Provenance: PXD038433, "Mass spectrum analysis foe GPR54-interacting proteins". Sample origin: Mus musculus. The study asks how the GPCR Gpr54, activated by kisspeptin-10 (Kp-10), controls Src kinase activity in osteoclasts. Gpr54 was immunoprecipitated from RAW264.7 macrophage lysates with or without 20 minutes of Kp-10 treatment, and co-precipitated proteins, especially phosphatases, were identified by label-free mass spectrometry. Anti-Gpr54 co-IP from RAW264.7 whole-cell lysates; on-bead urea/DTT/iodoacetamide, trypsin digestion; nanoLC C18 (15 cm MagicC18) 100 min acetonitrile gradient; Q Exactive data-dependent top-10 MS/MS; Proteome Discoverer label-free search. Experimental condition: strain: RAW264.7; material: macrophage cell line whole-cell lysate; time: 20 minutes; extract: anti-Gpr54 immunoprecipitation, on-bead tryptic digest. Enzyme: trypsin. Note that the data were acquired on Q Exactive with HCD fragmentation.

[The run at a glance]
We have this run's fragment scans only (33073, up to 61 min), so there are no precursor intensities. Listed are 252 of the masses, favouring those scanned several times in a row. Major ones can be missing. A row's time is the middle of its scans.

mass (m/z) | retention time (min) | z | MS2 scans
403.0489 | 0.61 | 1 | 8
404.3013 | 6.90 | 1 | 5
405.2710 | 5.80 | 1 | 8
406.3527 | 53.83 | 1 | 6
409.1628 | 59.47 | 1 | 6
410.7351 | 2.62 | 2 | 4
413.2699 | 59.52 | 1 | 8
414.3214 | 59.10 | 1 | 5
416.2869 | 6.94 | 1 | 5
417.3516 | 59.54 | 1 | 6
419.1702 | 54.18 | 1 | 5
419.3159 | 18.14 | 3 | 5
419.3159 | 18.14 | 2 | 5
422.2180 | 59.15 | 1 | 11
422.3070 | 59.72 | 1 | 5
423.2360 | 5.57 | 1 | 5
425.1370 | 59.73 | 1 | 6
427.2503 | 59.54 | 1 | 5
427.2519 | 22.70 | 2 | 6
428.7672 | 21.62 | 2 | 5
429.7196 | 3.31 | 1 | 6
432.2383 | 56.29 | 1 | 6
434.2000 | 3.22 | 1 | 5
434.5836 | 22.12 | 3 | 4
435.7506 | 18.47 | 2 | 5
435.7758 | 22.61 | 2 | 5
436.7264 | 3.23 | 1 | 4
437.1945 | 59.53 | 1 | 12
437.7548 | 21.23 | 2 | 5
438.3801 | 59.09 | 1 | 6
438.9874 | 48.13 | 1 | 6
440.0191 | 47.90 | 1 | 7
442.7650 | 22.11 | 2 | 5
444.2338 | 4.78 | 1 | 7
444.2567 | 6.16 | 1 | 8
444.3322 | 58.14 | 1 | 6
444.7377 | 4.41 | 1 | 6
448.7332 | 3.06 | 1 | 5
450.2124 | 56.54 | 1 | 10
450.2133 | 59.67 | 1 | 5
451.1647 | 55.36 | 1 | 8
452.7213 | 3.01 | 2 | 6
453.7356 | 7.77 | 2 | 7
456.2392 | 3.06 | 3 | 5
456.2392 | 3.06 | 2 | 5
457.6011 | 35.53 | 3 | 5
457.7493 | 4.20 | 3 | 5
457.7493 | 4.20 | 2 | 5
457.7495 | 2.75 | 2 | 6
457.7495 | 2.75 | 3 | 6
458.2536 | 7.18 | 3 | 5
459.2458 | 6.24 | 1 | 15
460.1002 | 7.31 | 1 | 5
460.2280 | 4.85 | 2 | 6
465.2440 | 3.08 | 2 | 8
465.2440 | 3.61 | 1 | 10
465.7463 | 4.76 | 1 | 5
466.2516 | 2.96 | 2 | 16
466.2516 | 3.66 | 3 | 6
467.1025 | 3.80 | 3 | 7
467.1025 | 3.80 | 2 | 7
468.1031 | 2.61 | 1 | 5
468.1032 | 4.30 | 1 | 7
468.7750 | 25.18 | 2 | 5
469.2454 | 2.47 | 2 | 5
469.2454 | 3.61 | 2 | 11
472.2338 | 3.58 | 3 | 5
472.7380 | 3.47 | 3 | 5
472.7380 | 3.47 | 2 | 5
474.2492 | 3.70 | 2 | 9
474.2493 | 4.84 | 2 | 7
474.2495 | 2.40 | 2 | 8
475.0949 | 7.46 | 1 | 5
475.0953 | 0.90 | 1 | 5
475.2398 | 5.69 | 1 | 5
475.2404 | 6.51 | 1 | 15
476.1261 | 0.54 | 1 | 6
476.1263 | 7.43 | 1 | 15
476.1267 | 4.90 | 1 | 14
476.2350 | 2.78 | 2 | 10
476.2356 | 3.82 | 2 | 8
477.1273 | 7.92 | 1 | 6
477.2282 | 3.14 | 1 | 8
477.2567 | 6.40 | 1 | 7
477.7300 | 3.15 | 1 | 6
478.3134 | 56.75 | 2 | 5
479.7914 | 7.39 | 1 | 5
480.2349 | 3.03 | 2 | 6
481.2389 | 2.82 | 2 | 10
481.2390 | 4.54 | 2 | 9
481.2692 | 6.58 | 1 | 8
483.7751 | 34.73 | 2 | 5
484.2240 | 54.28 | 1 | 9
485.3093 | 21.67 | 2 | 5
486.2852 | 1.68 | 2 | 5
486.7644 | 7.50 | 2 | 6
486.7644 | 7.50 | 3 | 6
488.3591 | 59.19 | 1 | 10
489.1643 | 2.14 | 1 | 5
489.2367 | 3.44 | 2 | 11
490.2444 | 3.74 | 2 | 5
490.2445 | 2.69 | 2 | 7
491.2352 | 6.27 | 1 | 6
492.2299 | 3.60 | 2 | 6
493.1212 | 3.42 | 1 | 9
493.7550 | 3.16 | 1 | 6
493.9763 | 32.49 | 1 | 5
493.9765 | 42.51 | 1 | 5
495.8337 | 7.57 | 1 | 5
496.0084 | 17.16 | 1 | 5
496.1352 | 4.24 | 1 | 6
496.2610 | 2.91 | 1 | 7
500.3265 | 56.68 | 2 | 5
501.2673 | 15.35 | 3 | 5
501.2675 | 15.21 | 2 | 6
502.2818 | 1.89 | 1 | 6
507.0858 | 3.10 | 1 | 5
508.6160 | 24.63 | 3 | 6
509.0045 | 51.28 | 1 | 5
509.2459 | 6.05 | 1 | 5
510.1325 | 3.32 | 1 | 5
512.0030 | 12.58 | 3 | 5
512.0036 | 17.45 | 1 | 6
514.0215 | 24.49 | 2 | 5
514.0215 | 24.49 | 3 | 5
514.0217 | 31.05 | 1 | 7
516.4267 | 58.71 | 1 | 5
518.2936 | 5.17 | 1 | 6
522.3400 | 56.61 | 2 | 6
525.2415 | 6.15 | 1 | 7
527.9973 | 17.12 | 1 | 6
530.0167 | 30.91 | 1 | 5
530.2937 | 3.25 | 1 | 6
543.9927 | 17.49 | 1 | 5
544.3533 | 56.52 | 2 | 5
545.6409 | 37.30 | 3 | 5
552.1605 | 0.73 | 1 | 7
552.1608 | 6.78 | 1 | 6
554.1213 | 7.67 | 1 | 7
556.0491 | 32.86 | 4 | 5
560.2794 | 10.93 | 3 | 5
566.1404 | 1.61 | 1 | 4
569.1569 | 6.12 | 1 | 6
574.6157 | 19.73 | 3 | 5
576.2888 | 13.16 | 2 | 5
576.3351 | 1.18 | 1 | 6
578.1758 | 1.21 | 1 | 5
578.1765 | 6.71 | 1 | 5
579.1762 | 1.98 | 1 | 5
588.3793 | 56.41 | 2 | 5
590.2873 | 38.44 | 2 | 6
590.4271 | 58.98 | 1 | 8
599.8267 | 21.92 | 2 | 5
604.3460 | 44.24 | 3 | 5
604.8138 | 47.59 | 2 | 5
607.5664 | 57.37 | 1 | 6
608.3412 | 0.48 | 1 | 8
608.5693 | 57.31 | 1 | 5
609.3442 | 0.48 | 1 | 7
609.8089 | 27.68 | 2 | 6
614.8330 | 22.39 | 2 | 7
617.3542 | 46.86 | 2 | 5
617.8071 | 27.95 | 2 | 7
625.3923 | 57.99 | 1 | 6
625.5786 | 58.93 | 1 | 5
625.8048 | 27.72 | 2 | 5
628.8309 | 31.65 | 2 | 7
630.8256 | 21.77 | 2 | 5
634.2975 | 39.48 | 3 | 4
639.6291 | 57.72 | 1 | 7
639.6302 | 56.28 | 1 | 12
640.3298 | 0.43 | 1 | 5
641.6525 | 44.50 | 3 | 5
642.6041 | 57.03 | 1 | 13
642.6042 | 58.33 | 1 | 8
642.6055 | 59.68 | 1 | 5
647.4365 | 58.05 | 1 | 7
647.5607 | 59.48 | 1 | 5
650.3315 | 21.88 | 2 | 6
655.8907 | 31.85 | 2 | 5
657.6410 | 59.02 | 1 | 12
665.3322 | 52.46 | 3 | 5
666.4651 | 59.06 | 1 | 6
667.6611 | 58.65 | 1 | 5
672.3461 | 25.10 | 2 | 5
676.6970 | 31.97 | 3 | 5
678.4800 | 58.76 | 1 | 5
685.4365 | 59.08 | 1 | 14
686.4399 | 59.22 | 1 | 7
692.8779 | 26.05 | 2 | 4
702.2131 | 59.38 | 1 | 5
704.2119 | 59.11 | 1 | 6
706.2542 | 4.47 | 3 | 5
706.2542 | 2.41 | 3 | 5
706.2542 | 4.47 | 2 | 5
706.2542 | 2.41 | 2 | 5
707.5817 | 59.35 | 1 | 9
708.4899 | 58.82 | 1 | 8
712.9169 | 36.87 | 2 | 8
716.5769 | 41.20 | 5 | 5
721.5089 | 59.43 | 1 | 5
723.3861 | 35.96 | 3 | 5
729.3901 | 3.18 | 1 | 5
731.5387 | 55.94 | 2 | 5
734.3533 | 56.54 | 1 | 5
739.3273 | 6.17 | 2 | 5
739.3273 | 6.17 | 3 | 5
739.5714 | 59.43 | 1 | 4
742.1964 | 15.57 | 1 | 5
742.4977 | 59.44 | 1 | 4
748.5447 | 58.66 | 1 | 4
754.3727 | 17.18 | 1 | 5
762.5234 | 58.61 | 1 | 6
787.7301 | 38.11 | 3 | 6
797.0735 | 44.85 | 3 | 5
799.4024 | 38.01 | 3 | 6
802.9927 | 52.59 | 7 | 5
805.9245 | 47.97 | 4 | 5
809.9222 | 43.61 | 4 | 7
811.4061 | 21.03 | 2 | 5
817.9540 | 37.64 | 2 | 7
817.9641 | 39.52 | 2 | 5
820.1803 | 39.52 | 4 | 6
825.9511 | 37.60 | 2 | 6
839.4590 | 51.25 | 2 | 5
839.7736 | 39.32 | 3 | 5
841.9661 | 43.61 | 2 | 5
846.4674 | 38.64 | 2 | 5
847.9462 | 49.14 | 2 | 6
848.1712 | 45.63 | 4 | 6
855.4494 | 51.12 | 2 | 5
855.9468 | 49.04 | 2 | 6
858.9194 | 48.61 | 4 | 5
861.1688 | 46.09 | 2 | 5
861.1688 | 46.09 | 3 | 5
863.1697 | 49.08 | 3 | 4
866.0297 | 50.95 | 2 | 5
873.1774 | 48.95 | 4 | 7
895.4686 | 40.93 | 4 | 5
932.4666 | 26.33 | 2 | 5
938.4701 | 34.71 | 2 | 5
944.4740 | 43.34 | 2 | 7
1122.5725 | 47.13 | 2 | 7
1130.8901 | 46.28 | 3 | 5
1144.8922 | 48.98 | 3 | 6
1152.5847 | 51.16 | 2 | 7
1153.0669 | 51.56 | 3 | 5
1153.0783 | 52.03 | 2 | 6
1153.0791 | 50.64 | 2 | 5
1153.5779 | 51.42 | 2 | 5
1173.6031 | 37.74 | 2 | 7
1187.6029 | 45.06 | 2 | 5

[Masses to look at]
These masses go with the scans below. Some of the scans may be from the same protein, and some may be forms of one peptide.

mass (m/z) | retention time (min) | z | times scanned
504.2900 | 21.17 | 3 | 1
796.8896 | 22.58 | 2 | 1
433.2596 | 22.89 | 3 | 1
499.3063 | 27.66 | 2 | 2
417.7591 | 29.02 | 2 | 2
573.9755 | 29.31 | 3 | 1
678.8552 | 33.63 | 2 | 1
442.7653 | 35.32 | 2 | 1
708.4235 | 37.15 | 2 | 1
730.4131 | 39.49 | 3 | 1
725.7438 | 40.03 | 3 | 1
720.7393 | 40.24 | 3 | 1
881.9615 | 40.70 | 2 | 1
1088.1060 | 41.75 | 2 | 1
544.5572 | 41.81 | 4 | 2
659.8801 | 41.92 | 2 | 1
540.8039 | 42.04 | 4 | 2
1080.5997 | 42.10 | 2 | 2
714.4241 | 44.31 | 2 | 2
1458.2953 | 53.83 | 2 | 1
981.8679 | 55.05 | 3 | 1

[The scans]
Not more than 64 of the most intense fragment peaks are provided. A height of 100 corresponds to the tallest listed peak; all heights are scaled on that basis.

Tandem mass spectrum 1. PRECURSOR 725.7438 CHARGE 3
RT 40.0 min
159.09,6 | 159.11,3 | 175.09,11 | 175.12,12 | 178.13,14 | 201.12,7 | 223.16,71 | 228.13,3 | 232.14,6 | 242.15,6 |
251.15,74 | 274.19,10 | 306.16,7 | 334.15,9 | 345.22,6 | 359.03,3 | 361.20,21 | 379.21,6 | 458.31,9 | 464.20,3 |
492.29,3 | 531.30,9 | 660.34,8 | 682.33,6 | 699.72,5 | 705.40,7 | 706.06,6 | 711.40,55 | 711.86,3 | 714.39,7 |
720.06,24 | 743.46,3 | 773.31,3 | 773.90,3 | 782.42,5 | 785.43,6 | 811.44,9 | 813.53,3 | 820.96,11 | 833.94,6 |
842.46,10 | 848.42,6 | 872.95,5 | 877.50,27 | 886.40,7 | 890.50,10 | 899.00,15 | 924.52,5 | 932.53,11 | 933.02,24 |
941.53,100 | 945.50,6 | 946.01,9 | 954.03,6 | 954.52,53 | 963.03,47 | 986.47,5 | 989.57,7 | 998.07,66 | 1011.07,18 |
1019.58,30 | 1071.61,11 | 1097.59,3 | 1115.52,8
Possible peptides:
* HLQLAIRNDEELNK(carb)LLGR (confidence 0.85)
* anything else (confidence 0.15)
Annotated peaks: {"b2": 251.15, "a2": 223.16, "y16-NH3++": 954.52, "y16++": 963.03, "y17++": 1019.58, "p-NH3+++": 720.06, "b3-H2O": 361.20, "y17-NH3++": 1011.07, "y15++": 899.00, "y1": 175.12, "y14++": 842.46, "y15-NH3++": 890.50, "y4": 458.31, "b9++": 531.30, "b11++": 660.34, "LQ internal": 242.15, "y14-NH3++": 833.94, "y3": 345.22, "y2": 232.14, "b3": 379.21, "y16-H2O++": 954.03, "b4": 492.29, "b13++": 773.90, "LN internal": 228.13, "y6": 743.46, "y9-NH3": 1097.59}

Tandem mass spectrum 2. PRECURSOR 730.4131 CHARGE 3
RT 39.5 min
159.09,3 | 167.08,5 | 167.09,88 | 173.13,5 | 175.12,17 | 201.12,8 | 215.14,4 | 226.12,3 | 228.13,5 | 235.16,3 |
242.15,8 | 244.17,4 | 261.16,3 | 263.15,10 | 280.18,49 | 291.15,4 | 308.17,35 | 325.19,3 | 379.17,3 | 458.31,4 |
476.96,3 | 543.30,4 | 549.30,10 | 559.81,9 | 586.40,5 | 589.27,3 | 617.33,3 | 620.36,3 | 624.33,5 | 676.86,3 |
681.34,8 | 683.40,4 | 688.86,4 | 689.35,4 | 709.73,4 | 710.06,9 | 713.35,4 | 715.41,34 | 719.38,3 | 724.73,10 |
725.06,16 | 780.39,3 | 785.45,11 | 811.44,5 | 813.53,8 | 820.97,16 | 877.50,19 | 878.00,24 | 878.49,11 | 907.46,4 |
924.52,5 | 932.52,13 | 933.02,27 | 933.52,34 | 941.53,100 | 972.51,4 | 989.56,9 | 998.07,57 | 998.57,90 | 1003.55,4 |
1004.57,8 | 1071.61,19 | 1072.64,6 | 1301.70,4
Possible peptides:
* H(cam)LQLAIRNDEELNKLLGR (confidence 0.70)
* (cam)-HLQLAIRNDEELNKLLGR (confidence 0.20)
The fragments leave the site open.
Annotated peaks (best match): {"y16++": 941.53, "y17++ isotope": 998.57, "a1": 167.09, "y17++": 998.07, "a2": 280.18, "b2": 308.17, "y16-NH3++ isotope": 933.52, "y16-NH3++": 933.02, "y15++ isotope": 878.00, "y15++": 877.50, "y9": 1071.61, "y1": 175.12, "p-NH3+++ isotope": 725.06, "y14++": 820.97, "y16-H2O++": 932.52, "y13++": 785.45, "b4": 549.30, "p-NH3+++": 724.73, "b9++": 559.81, "y17-NH3++": 989.56, "y7": 813.53, "LQ internal": 242.15, "LN internal": 228.13, "b10++": 624.33, "y5": 586.40, "b11++": 688.86, "y4": 458.31, "b5": 620.36}

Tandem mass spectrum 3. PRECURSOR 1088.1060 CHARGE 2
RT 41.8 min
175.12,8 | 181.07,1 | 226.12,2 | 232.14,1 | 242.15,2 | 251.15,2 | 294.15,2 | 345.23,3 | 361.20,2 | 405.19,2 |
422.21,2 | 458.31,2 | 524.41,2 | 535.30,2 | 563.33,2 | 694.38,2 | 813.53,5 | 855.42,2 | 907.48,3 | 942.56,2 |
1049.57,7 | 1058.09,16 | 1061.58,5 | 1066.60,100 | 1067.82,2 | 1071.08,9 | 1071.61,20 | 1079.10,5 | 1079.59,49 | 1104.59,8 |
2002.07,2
The same neutral mass as scan 1, at another charge, but 2 min later. A modification may sit on another residue here, which would move the fragments between the two sites. Recurring here: scan 1's y1, y2, y3 and y4.
Possible peptides:
* (carb)-HLQLAIRNDEELNKLLGR (confidence 0.90)
Annotated peaks: {"p-NH3++": 1079.59, "y9": 1071.61, "b9": 1104.59, "y1": 175.12, "p-H2O++": 1079.10, "y7": 813.53, "y3": 345.23, "b15-NH3++": 907.48, "b3-NH3": 405.19, "b2": 294.15, "y8": 942.56, "y4": 458.31, "b3": 422.21, "b4": 535.30, "LQ internal": 242.15, "y2": 232.14, "b1": 181.07}

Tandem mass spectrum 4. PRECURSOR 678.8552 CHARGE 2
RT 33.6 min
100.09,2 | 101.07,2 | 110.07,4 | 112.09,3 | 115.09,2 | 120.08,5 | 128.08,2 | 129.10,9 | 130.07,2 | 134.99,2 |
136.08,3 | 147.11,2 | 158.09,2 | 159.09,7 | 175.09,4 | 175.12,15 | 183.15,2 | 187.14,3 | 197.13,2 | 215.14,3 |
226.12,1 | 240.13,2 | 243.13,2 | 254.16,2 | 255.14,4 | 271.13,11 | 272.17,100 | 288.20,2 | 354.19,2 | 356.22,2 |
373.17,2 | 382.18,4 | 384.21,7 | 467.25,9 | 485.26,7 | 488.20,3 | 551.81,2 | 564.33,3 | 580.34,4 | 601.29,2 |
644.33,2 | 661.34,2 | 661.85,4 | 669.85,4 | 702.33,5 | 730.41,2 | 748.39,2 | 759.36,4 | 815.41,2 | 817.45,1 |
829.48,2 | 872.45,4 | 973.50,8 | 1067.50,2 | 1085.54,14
Possible peptides:
* (fo)-ELLTLDEKDPR (confidence 0.85)
* anything else (confidence 0.15)
Annotated peaks: {"y2": 272.17, "y1": 175.12, "b9": 1085.54, "b2": 271.13, "b4-H2O": 467.25, "y8": 973.50, "b4": 485.26, "b3": 384.21, "y6": 759.36, "p-H2O++": 669.85, "b5-H2O": 580.34, "y7": 872.45, "y2-NH3": 255.14, "LT internal": 215.14, "LT-CO internal": 187.14, "DEKD internal": 488.20, "Imm-R-NH3": 112.09, "DEK internal": 373.17, "y5": 644.33, "a2": 243.13, "LT-H2O internal": 197.13, "y1-NH3": 158.09, "y2-H2O": 254.16, "a3": 356.22}

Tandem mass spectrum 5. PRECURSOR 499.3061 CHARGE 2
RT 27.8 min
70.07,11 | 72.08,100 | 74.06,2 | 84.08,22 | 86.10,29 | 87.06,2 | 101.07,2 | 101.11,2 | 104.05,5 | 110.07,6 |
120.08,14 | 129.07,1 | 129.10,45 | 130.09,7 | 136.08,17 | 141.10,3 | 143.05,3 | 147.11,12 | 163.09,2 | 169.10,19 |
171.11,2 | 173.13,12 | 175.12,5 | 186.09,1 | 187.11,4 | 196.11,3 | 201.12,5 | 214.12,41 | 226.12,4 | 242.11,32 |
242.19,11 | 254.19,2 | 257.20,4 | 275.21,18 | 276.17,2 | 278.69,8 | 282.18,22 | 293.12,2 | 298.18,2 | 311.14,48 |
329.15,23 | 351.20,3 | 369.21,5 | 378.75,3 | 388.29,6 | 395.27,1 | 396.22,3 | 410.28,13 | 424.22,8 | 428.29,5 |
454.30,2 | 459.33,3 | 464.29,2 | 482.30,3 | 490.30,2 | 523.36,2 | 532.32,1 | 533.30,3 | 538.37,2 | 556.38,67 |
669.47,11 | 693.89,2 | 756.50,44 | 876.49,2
Possible peptides:
* (fo)-GGVSLPALKK (confidence 0.85)
* anything else (confidence 0.15)
Annotated peaks: {"Imm-V": 72.08, "y5": 556.38, "b4-H2O": 311.14, "y1-H2O": 129.10, "y7": 756.50, "a3": 214.12, "b3": 242.11, "Imm-L/I": 86.10, "b4": 329.15, "Imm-K-NH3": 84.08, "LPA internal": 282.18, "PA internal": 169.10, "y2": 275.21, "PALK internal": 410.28, "SL-CO internal": 173.13, "y1": 147.11, "Imm-P": 70.07, "LK internal": 242.19, "y6": 669.47, "b5-H2O": 424.22, "y5++": 278.69, "y1-NH3": 130.09, "y3": 388.29, "SLPA internal": 369.21, "y8++": 428.29, "SL internal": 201.12, "VS internal": 187.11, "y2-H2O": 257.20, "y4": 459.33, "PA-CO internal": 141.10, "y7++": 378.75, "b2": 143.05, "Imm-K": 101.11, "p-H2O++": 490.30, "SLP internal": 298.18, "LPAL internal": 395.27}

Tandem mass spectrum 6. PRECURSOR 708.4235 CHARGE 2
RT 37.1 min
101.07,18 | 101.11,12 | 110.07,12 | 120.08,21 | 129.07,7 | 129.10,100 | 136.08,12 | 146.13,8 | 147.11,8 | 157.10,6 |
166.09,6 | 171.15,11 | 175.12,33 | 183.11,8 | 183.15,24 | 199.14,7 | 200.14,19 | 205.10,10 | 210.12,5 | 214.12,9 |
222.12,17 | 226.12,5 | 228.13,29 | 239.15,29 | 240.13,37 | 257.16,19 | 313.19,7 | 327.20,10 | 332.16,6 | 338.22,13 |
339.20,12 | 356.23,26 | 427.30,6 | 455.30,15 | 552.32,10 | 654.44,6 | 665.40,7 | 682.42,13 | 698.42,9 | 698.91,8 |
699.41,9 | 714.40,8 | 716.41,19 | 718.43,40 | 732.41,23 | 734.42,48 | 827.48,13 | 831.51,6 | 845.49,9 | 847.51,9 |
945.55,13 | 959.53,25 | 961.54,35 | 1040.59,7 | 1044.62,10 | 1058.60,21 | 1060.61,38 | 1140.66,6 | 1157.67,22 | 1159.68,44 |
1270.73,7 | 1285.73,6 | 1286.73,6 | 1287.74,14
Possible peptides:
* KQVVNIP(ox)SFIVR (confidence 0.70)
* anything else (confidence 0.30)
Annotated peaks: {"y6": 734.42, "y10": 1159.68, "y9": 1060.61, "b2-NH3": 240.13, "y8": 961.54, "y1": 175.12, "b2-H2O": 239.15, "QV internal": 228.13, "b3": 356.23, "Imm-F": 120.08, "QV-CO internal": 200.14, "y6-H2O": 716.41, "b2": 257.16, "Imm-Q": 101.07, "b4": 455.30, "y11": 1287.74, "b6": 682.42, "b3-H2O": 338.22, "b3-NH3": 339.20, "a1": 101.11, "VV-CO internal": 171.15, "b5-NH3": 552.32, "QVV internal": 327.20, "p-H2O++": 699.41, "VN internal": 214.12, "y7": 847.51, "VV internal": 199.14, "VVN internal": 313.19, "b6-NH3": 665.40, "a4": 427.30}

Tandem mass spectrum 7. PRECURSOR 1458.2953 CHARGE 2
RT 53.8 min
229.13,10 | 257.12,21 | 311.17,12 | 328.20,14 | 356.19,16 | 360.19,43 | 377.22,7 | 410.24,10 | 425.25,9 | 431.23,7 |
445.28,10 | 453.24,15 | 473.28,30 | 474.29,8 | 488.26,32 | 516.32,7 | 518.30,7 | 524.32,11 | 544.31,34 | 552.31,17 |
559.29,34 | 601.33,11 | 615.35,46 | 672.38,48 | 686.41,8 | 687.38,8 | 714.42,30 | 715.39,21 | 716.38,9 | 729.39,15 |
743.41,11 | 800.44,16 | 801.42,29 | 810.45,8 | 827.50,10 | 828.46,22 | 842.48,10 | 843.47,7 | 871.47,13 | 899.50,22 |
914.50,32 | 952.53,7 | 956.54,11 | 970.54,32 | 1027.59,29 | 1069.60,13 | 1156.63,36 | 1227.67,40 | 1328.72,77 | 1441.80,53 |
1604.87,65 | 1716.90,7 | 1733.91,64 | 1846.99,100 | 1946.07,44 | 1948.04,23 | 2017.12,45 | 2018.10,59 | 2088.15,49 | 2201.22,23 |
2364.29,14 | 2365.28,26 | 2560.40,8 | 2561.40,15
Possible peptides:
* VGAGAPVYLAAVLEYLTAEILELAGNAAR (confidence 0.99)
Annotated peaks: {"y17": 1846.99, "y13": 1328.72, "y15": 1604.87, "y16": 1733.91, "y14": 1441.80, "y20": 2088.15, "y7": 672.38, "PVYLAA internal": 615.35, "y18": 1946.07, "PVY internal": 360.19, "y12": 1227.67, "y11": 1156.63, "PVYLA internal": 544.31, "y6": 559.29, "y5": 488.26, "y9": 914.50, "b11": 970.54, "PVYL internal": 473.28, "y8": 801.42, "y10": 1027.59, "y22 isotope": 2365.28, "y21": 2201.22, "b9": 828.46, "b10": 899.50, "NAA internal": 257.12, "b7": 552.31, "b5": 356.19, "y24 isotope": 2561.40, "b6": 453.24, "y22": 2364.29, "a5": 328.20, "b12": 1069.60, "a7": 524.32, "y2-NH3": 229.13, "a6": 425.25, "b9-H2O": 810.45, "y24": 2560.40, "APVY internal": 431.23, "b11-H2O": 952.53}

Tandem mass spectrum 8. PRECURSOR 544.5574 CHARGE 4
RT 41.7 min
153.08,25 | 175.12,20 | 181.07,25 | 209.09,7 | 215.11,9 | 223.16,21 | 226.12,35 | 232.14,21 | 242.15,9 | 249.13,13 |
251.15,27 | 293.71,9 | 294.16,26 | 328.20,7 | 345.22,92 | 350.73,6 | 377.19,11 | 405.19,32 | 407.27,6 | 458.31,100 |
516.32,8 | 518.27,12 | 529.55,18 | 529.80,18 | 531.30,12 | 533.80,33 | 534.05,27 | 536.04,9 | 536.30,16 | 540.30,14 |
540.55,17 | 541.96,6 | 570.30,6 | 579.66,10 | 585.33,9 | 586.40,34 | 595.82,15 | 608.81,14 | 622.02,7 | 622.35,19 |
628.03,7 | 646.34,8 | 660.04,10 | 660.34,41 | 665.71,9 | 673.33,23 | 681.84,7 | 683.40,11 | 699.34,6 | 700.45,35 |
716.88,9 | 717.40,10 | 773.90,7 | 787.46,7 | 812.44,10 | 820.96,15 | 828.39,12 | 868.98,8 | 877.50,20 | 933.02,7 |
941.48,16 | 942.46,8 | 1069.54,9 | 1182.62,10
The same neutral mass as scan 3, at another charge and at about the same time. The peaks in common include that scan's b1, b2, y1, y2, y3 and y4.
Possible peptides:
* (carb)-HLQLAIRNDEELNKLLGR (confidence 0.90)
Annotated peaks: {"y4": 458.31, "y3": 345.22, "y6": 700.45, "y5": 586.40, "b3-NH3": 405.19, "b2": 294.16, "b1": 181.07, "a1": 153.08, "b11-NH3++": 673.33, "y2": 232.14, "y1": 175.12, "y15++": 877.50, "p-NH3++++ isotope": 540.55, "y14++": 820.96, "b10-NH3++": 608.81, "p-NH3++++": 540.30, "b4-NH3": 518.27, "y14-NH3++": 812.44, "y17+++": 665.71, "y2-NH3": 215.11, "LQ internal": 242.15, "y5++": 293.71, "y15+++": 585.33, "y3-NH3": 328.20, "y16+++": 628.03, "b11++": 681.84, "y7++": 407.27, "y6++": 350.73}

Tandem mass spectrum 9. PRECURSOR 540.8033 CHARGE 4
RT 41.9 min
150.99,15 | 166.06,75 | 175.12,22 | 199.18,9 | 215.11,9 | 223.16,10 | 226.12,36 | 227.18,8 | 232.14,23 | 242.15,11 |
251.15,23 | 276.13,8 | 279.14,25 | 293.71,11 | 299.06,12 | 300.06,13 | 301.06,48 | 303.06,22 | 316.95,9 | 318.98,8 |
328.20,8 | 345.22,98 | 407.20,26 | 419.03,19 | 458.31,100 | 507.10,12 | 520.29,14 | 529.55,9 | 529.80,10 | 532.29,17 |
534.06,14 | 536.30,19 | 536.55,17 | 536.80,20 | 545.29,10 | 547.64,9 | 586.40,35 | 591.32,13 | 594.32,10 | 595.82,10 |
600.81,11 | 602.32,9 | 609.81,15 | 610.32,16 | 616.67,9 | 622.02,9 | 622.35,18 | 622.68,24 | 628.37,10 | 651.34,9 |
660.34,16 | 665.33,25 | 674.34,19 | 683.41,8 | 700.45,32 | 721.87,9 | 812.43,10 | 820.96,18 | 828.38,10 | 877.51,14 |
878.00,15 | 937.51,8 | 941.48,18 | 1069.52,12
Relative to scan 3, the neutral mass is about 15.01 Da lighter. Shared peaks include scan 3's y1, y2, y3 and y4. Moved by the same mass: scan 3's b1 to 166.06, b2 to 279.14, b3 to 407.20, b4 to 520.29.
Possible peptides:
* (fo)-HLQLAIRNDEELNKLLGR (confidence 0.85)
* anything else (confidence 0.15)
Annotated peaks: {"y4": 458.31, "y3": 345.22, "b1": 166.06, "y5": 586.40, "y6": 700.45, "b3": 407.20, "b11-H2O++": 665.33, "b2": 279.14, "a2": 251.15, "y2": 232.14, "y1": 175.12, "p-NH3++++ isotope": 536.80, "p-H2O++++": 536.30, "b11++": 674.34, "y14++": 820.96, "p-NH3++++": 536.55, "b10++ isotope": 610.32, "b10++": 609.81, "b4": 520.29, "b5": 591.32, "b10-H2O++": 600.81, "y5++": 293.71, "LQ internal": 242.15, "b9++": 545.29, "LL-CO internal": 199.18, "b12-H2O++": 721.87, "y2-NH3": 215.11, "y14+++": 547.64, "LL internal": 227.18, "y3-NH3": 328.20}

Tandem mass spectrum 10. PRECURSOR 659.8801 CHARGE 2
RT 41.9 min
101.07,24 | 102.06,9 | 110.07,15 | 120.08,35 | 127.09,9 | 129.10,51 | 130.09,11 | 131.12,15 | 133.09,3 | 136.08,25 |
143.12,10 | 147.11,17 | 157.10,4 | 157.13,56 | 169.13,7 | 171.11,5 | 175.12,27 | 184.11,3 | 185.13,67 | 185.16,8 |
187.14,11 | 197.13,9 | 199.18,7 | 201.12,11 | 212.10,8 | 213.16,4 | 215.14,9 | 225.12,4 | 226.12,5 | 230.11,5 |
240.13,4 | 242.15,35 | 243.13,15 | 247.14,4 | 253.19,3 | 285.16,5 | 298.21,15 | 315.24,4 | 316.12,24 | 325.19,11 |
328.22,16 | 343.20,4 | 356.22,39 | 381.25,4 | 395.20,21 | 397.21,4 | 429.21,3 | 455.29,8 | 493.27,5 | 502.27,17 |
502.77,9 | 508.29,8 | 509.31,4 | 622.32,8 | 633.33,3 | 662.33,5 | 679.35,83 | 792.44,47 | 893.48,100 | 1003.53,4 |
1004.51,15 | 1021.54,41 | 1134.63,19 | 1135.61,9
Possible peptides:
* ALLQTLGNLGYR (confidence 0.99)
Annotated peaks: {"y8": 893.48, "y6": 679.35, "b2": 185.13, "a2": 157.13, "y7": 792.44, "y9": 1021.54, "LQ internal": 242.15, "y1": 175.12, "Imm-Y": 136.08, "Imm-Q": 101.07, "y3": 395.20, "y10": 1134.63, "y9-H2O++": 502.27, "b3": 298.21, "y9-NH3": 1004.51, "LQT-H2O internal": 325.19, "TL-CO internal": 187.14, "LG-CO internal": 143.12, "TL-H2O internal": 197.13, "TL internal": 215.14, "y9-NH3++": 502.77, "QT-H2O internal": 212.10, "y4": 508.29, "y6-NH3": 662.33, "QT internal": 230.11, "LGN internal": 285.16, "LG internal": 171.11, "y9-H2O": 1003.53, "LQT internal": 343.20, "b5-H2O": 509.31}

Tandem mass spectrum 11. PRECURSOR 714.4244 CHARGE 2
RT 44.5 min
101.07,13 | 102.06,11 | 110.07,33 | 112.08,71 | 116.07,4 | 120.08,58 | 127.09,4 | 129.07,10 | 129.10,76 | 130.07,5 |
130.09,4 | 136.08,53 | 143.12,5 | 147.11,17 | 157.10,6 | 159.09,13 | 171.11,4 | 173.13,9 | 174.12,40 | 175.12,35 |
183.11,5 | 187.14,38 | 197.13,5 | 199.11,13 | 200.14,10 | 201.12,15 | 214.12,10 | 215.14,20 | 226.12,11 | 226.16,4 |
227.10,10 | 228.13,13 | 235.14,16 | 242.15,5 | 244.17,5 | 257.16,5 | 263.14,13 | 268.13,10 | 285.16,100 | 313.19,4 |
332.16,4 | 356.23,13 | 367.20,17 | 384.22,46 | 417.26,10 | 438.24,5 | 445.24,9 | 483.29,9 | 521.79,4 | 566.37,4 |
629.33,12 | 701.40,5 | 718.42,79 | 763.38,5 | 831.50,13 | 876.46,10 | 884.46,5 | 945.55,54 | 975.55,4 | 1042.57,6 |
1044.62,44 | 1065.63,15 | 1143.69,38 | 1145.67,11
Possible peptides:
* K(fo)QVVNIPSFIVR (confidence 0.75)
* (fo)-KQVVNIPSFIVR (confidence 0.05)
* anything else (confidence 0.20)
The fragments leave the site open.
Annotated peaks (best match): {"b2": 285.16, "y6": 718.42, "a1": 129.10, "Imm-F": 120.08, "y8": 945.55, "b3": 384.22, "y9": 1044.62, "y10": 1143.69, "y1": 175.12, "b3-NH3": 367.20, "a3": 356.23, "y7": 831.50, "Imm-Q": 101.07, "QV internal": 228.13, "b2-NH3": 268.13, "QV-CO internal": 200.14, "VN internal": 214.12, "IPSF internal": 445.24, "b4": 483.29, "y6-NH3": 701.40, "a2": 257.16, "VVN internal": 313.19, "PSF internal": 332.16}

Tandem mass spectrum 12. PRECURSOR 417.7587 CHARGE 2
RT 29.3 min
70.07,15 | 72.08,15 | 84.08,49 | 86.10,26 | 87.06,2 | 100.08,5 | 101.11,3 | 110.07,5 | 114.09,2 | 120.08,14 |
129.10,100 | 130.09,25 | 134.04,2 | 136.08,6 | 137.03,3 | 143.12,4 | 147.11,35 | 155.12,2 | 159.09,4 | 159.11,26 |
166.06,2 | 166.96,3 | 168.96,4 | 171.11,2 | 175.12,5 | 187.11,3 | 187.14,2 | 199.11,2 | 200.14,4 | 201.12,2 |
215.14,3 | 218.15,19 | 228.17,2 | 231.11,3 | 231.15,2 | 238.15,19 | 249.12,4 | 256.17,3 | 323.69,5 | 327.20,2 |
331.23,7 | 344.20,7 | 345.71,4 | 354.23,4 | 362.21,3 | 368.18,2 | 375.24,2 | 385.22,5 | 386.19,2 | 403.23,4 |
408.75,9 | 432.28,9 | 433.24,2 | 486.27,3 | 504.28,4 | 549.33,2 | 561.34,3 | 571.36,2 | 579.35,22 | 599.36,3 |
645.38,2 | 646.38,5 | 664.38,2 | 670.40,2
Possible peptides:
* (fo)-VKFTLAK (confidence 0.90)
Annotated peaks: {"y1-H2O": 129.10, "Imm-K-NH3": 84.08, "y1": 147.11, "Imm-L/I": 86.10, "y1-NH3": 130.09, "y5": 579.35, "y2": 218.15, "b2-H2O": 238.15, "Imm-V": 72.08, "Imm-F": 120.08, "y4": 432.28, "p-H2O++": 408.75, "FTL-H2O internal": 344.20, "y3": 331.23, "a1": 100.08, "b3-H2O": 385.22, "y2-H2O": 200.14, "b3": 403.23, "FT internal": 249.12, "y6++": 354.23, "y6-NH3++": 345.71, "b4": 504.28, "TL internal": 215.14, "Imm-K": 101.11, "FT-H2O internal": 231.11, "y5-H2O": 561.34, "b4-H2O": 486.27, "FTL internal": 362.21, "b2": 256.17, "b5-H2O": 599.36, "a3": 375.24, "y2-NH3": 201.12, "b6-H2O": 670.40, "TL-CO internal": 187.14, "a2": 228.17}

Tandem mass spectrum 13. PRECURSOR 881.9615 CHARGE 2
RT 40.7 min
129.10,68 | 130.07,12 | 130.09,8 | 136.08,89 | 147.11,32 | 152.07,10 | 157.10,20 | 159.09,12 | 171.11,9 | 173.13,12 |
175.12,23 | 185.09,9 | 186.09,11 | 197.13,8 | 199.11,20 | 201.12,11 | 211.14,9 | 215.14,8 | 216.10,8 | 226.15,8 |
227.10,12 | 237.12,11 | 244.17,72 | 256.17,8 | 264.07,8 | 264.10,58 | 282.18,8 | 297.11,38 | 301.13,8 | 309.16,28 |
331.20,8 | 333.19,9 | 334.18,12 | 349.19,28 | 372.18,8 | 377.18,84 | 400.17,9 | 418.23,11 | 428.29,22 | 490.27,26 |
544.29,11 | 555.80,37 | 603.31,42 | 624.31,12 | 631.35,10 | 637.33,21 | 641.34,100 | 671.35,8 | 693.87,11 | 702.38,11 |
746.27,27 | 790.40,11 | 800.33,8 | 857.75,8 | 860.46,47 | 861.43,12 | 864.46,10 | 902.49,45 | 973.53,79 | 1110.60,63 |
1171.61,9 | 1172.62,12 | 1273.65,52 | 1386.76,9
Possible peptides:
* (carb)-YGLIYHASLVGQSSPK (confidence 0.85)
* anything else (confidence 0.15)
Annotated peaks: {"Imm-Y": 136.08, "b3": 377.18, "y10": 973.53, "y2": 244.17, "y1-H2O": 129.10, "y11": 1110.60, "b2": 264.10, "y12": 1273.65, "y9": 902.49, "y6": 603.31, "y11++": 555.80, "y1": 147.11, "a3": 349.19, "b4": 490.27, "y12++": 637.33, "VG internal": 157.10, "b7": 861.43, "SL-CO internal": 173.13, "y13++": 693.87, "GQ internal": 186.09, "b6": 790.40, "SL internal": 201.12, "y7": 702.38, "y4": 418.23, "GL internal": 171.11, "y13": 1386.76, "SP internal": 185.09, "y1-NH3": 130.09, "y2-H2O": 226.15, "y3": 331.20, "QS internal": 216.10, "YH internal": 301.13}

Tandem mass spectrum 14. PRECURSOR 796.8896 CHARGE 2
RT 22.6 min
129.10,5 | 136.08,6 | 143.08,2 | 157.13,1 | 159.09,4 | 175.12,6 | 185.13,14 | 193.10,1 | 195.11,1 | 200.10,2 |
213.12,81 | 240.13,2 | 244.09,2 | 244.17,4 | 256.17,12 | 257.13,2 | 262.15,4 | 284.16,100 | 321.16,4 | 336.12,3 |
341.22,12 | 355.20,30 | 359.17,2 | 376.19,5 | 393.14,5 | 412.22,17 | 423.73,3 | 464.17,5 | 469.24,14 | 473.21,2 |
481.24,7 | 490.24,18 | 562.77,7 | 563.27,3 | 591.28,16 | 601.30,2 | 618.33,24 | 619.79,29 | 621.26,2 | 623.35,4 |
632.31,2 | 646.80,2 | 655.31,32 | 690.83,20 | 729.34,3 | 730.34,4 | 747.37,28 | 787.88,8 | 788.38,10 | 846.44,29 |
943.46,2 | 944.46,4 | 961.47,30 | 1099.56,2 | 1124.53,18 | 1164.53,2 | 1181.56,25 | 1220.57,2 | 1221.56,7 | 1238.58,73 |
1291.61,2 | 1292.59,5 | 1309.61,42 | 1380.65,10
Possible peptides:
* (fo)-ALAAGGYDVEKNNSR (confidence 0.90)
Annotated peaks: {"b3": 284.16, "b2": 213.12, "y11": 1238.58, "y12": 1309.61, "y12++": 655.31, "y8": 961.47, "b4": 355.20, "y7": 846.44, "y11++": 619.79, "y6": 747.37, "y10": 1181.56, "y5": 618.33, "y13++": 690.83, "y4": 490.24, "y9": 1124.53, "b5": 412.22, "y10++": 591.28, "a2": 185.13, "b6": 469.24, "a3": 256.17, "p-NH3++": 788.38, "y13": 1380.65, "p-H2O++": 787.88, "y11-NH3": 1221.56, "y9++": 562.77, "y8++": 481.24, "y1": 175.12, "Imm-Y": 136.08, "y3": 376.19, "GGYD internal": 393.14, "y12-NH3": 1292.59, "y6-NH3": 730.34, "y2": 262.15, "GYD internal": 336.12, "y7++": 423.73, "y11-H2O": 1220.57, "AA internal": 143.08, "y5-NH3": 601.30, "AAG internal": 200.10, "AAGG internal": 257.13, "y4-NH3": 473.21, "y10-NH3": 1164.53, "y3-NH3": 359.17, "b7": 632.31, "y12-H2O": 1291.61, "y12-NH3++": 646.80, "y8-H2O": 943.46, "b2-H2O": 195.11}

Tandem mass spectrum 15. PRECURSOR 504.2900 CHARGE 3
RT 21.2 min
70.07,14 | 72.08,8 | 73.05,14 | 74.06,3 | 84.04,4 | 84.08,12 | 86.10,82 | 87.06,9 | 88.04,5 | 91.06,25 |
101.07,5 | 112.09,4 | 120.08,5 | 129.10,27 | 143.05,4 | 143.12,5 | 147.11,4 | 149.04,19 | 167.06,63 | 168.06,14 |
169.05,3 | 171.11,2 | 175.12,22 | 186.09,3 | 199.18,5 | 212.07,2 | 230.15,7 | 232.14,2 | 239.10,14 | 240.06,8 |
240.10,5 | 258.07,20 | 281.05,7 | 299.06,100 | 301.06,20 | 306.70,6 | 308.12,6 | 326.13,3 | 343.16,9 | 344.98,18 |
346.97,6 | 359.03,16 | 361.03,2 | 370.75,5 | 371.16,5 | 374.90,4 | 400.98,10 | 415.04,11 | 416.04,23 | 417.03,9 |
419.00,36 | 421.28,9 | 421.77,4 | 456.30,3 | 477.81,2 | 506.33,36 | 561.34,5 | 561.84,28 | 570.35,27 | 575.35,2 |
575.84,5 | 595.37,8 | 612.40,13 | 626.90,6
Possible peptides: unassigned

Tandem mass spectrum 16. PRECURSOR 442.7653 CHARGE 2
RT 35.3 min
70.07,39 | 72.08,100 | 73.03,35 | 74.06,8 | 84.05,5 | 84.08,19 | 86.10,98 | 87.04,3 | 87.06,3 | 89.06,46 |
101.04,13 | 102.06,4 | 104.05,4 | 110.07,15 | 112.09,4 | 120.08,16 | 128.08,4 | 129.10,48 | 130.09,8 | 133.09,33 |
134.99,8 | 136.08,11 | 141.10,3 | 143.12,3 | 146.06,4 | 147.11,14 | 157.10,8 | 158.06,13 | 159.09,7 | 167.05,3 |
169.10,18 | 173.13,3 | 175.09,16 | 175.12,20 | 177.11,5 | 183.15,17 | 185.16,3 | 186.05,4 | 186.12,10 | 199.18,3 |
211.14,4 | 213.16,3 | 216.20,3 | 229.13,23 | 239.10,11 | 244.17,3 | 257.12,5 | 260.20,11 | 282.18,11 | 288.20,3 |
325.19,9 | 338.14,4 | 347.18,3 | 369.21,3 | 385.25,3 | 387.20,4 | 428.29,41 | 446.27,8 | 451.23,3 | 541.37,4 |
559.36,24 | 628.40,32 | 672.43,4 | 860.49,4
Possible peptides:
* (carb)-GGVSLPALK (confidence 0.80)
* anything else (confidence 0.20)
Annotated peaks: {"Imm-V": 72.08, "Imm-L/I": 86.10, "y1-H2O": 129.10, "y4": 428.29, "Imm-P": 70.07, "y6": 628.40, "a3": 229.13, "Imm-K-NH3": 84.08, "PA internal": 169.10, "LP-CO internal": 183.15, "y1": 147.11, "b2": 158.06, "b1": 101.04, "y2": 260.20, "LPA internal": 282.18, "GV internal": 157.10, "y1-NH3": 130.09, "b3": 257.12, "LP internal": 211.14, "y5": 541.37, "PA-CO internal": 141.10, "SLPA internal": 369.21}

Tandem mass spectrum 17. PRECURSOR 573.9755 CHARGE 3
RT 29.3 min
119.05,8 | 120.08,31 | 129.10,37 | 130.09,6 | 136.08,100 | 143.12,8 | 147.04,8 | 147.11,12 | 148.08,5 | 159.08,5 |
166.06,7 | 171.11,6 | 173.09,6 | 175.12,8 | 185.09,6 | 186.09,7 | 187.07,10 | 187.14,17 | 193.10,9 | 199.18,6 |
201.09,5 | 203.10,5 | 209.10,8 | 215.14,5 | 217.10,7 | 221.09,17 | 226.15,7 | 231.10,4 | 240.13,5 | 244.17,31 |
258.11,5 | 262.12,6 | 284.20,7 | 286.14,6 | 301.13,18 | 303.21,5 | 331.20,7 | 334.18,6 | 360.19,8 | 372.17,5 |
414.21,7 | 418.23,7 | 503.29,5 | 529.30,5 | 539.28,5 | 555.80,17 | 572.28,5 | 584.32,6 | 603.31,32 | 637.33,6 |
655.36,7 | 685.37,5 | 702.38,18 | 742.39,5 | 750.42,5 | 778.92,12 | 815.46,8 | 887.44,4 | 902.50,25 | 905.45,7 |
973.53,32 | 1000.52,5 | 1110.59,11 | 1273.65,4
Relative to scan 13, the neutral mass is about 43.00 Da lighter. The peaks in common include scan 13's y6, y7, y9, y10, y11, y11++, y12 and y12++. Shifted by that mass: that scan's b2 to 221.09, b3 to 334.18.
Possible peptides:
* YGLIYHASLVGQSSPK (confidence 0.99)
Annotated peaks: {"Imm-Y": 136.08, "y1-H2O": 129.10, "y10": 973.53, "y6": 603.31, "y2": 244.17, "y9": 902.50, "y7": 702.38, "YH internal": 301.13, "b2": 221.09, "y11++": 555.80, "y1": 147.11, "y15++": 778.92, "y11": 1110.59, "a2": 193.10, "y8": 815.46, "GL-CO internal": 143.12, "HA internal": 209.10, "IYH internal": 414.21, "GLI internal": 284.20, "y4": 418.23, "y3": 331.20, "GQ internal": 186.09, "y2-H2O": 226.15, "b8": 905.45, "b3": 334.18, "y12++": 637.33, "GL internal": 171.11, "y1-NH3": 130.09, "SP internal": 185.09, "AS internal": 159.08, "YHA internal": 372.17, "b9-H2O": 1000.52, "y14++": 750.42, "b8-H2O": 887.44, "y12": 1273.65}

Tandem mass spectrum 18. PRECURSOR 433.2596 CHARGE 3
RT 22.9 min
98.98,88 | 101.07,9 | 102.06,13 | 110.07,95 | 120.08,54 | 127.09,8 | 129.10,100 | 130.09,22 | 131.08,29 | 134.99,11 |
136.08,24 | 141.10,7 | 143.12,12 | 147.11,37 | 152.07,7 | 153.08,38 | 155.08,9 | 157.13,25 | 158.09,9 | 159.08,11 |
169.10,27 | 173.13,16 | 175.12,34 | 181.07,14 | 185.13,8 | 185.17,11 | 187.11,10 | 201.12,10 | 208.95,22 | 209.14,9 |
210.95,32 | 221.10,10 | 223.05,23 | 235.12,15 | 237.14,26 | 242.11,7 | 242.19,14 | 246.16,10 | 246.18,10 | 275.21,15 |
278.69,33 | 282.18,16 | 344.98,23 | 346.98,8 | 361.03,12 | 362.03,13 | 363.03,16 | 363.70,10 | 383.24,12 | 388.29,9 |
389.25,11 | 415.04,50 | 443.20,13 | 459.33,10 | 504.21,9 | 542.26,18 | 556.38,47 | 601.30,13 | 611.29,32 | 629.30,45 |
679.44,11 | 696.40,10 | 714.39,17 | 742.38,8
Possible peptides: unknown

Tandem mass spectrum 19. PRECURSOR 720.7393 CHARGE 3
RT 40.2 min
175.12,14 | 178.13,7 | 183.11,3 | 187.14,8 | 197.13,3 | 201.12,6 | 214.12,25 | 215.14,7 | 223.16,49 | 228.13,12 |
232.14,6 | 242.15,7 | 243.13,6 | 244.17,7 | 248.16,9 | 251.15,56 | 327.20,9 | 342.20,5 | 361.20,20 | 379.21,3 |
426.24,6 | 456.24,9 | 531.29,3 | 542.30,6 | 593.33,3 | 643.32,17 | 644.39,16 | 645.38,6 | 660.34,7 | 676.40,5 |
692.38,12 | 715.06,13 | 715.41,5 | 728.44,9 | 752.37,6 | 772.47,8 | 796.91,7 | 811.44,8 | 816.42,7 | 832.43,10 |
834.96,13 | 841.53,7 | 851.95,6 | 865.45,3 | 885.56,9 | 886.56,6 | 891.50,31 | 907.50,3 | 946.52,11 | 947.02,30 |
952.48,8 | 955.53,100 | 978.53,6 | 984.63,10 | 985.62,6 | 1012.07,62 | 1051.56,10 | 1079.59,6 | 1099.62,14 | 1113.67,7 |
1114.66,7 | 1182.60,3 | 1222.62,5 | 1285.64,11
Relative to scan 1, this peptide measures about 15.01 Da lighter. Shared peaks include scan 1's b2, b3, b9++, b11++, y1 and y2. Shifted by that mass, divided by the ion's charge: that scan's y6 to 728.44, y14++ to 834.96, y15++ to 891.50, y16++ to 955.53, y17++ to 1012.07.
Possible peptides:
* HLQLAIRNDEELNK(fo)LLGR (confidence 0.85)
* anything else (confidence 0.15)
Annotated peaks: {"y16++": 955.53, "y17++": 1012.07, "b2": 251.15, "a2": 223.16, "y15++": 891.50, "y16-NH3++": 947.02, "b3-H2O": 361.20, "y1": 175.12, "y9": 1099.62, "y14++": 834.96, "p-NH3+++": 715.06, "LN internal": 228.13, "y16-H2O++": 946.52, "y6": 728.44, "EL-CO internal": 215.14, "LQ internal": 242.15, "y7": 841.53, "b11++": 660.34, "b14++": 851.95, "EL internal": 243.13, "y2": 232.14, "b3": 379.21, "b9++": 531.29}

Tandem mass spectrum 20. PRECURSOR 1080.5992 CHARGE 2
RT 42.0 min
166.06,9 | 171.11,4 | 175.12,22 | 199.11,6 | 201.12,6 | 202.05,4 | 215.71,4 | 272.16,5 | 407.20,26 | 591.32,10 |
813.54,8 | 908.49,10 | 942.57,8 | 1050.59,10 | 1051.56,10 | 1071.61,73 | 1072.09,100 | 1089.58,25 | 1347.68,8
Possible peptides:
* (fo)-HLQLAIRNDEELNKLLGR (confidence 0.40)
* anything else (confidence 0.60)
Annotated peaks: {"p-NH3++": 1072.09, "y9": 1071.61, "b3": 407.20, "b9": 1089.58, "y1": 175.12, "b5": 591.32, "b15++": 908.49, "b1": 166.06, "b11": 1347.68, "y7": 813.54, "y8": 942.57, "LG internal": 171.11}

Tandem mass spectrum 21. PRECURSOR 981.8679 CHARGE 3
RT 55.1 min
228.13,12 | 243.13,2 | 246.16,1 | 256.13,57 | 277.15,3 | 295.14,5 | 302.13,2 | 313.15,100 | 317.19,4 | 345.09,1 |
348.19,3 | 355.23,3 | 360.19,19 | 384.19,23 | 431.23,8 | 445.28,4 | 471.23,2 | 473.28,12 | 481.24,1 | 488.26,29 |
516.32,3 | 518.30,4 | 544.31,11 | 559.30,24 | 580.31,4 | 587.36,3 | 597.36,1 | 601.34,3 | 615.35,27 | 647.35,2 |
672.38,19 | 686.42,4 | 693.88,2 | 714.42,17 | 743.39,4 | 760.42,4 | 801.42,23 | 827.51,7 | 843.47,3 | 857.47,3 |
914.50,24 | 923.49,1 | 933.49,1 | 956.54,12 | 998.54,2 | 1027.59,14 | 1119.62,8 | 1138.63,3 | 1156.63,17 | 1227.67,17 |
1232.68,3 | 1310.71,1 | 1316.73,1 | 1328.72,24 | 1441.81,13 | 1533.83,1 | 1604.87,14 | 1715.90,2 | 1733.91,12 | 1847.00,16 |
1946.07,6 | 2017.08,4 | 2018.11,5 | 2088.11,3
Against scan 7, the neutral mass is about 28.01 Da heavier. Shared peaks include scan 7's y11, y12, y13, y14, y15, y16, y17 and y18. Moved by the same mass: that scan's b5 to 384.19, b6 to 481.24, b7 to 580.31.
Possible peptides:
* (fo)-VGAGAPVYLAAVLEYLTAEILELAGNAAR (confidence 0.90)
Annotated peaks: {"b4": 313.15, "b3": 256.13, "y5": 488.26, "PVYLAA internal": 615.35, "y9": 914.50, "y6": 559.30, "y13": 1328.72, "y8": 801.42, "b5": 384.19, "PVY internal": 360.19, "y7": 672.38, "y11": 1156.63, "y12": 1227.67, "y17": 1847.00, "y10": 1027.59, "y15": 1604.87, "y14": 1441.81, "PVYL internal": 473.28, "a3": 228.13, "y16": 1733.91, "PVYLA internal": 544.31, "y4": 431.23, "y18": 1946.07, "b4-H2O": 295.14, "y3": 317.19, "b7": 580.31, "y19": 2017.08, "y11-H2O": 1138.63, "YLA internal": 348.19, "LAAV internal": 355.23, "YL internal": 277.15, "LE internal": 243.13, "TAE internal": 302.13, "y16-H2O": 1715.90, "y5-NH3": 471.23, "b6": 481.24, "y2": 246.16, "y13-H2O": 1310.71}

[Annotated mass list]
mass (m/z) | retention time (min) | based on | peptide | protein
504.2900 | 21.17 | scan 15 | unknown | -
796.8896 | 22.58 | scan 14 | (fo)-ALAAGGYDVEKNNSR | H1-5
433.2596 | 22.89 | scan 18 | unknown | -
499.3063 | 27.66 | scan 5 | (fo)-GGVSLPALKK | H1-5
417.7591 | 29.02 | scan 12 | (fo)-VKFTLAK | Rps9
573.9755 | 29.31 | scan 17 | YGLIYHASLVGQSSPK | Nop58
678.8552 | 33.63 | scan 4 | (fo)-ELLTLDEKDPR | Rps9
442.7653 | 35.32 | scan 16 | (carb)-GGVSLPALK (uncertain) | H1-5, if the peptide is right
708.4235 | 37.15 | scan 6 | KQVVNIP(ox)SFIVR (uncertain) | Rps9, if the peptide is right
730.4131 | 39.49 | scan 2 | H(cam)LQLAIRNDEELNKLLGR (site uncertain) | H2ac4 (or a close relative)
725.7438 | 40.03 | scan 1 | HLQLAIRNDEELNK(carb)LLGR | H2ac4 (or a close relative)
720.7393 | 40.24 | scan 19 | HLQLAIRNDEELNK(fo)LLGR | H2ac4 (or a close relative)
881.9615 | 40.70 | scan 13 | (carb)-YGLIYHASLVGQSSPK | Nop58
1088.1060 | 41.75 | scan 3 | (carb)-HLQLAIRNDEELNKLLGR | H2ac4 (or a close relative)
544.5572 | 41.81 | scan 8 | (carb)-HLQLAIRNDEELNKLLGR | H2ac4 (or a close relative)
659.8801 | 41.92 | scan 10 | ALLQTLGNLGYR | gag-pro-pol
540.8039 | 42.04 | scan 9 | (fo)-HLQLAIRNDEELNKLLGR | H2ac4 (or a close relative)
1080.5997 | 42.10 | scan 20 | (fo)-HLQLAIRNDEELNKLLGR (only a guess) | H2ac4 (or a close relative), if the peptide is right
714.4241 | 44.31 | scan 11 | K(fo)QVVNIPSFIVR (uncertain) | Rps9, if the peptide is right
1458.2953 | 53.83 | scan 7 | VGAGAPVYLAAVLEYLTAEILELAGNAAR | H2ac4 (or a close relative)
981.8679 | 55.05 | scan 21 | (fo)-VGAGAPVYLAAVLEYLTAEILELAGNAAR | H2ac4 (or a close relative)

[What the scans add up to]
- Scans 1, 2, 3, 7, 8, 9, 19 and 21: 2 peptides of Histone H2A type 1-B (H2ac4, C0HKE1). These scans cover residues 44-72 and 83-100 of its 130 residues. Each could also come from a close relative. Scan 20 may belong here too.
- Scans 4 and 12: 2 peptides of Small ribosomal subunit protein uS4 (Rps9, Q6ZWN5). These scans cover residues 46-52 and 59-69 of its 194 residues. Scans 6 and 11 may belong here too.
- Scans 5 and 14: 2 peptides of Histone H1.5 (H1-5, P43276). These scans cover residues 55-79 of its 223 residues. Scan 16 may belong here too.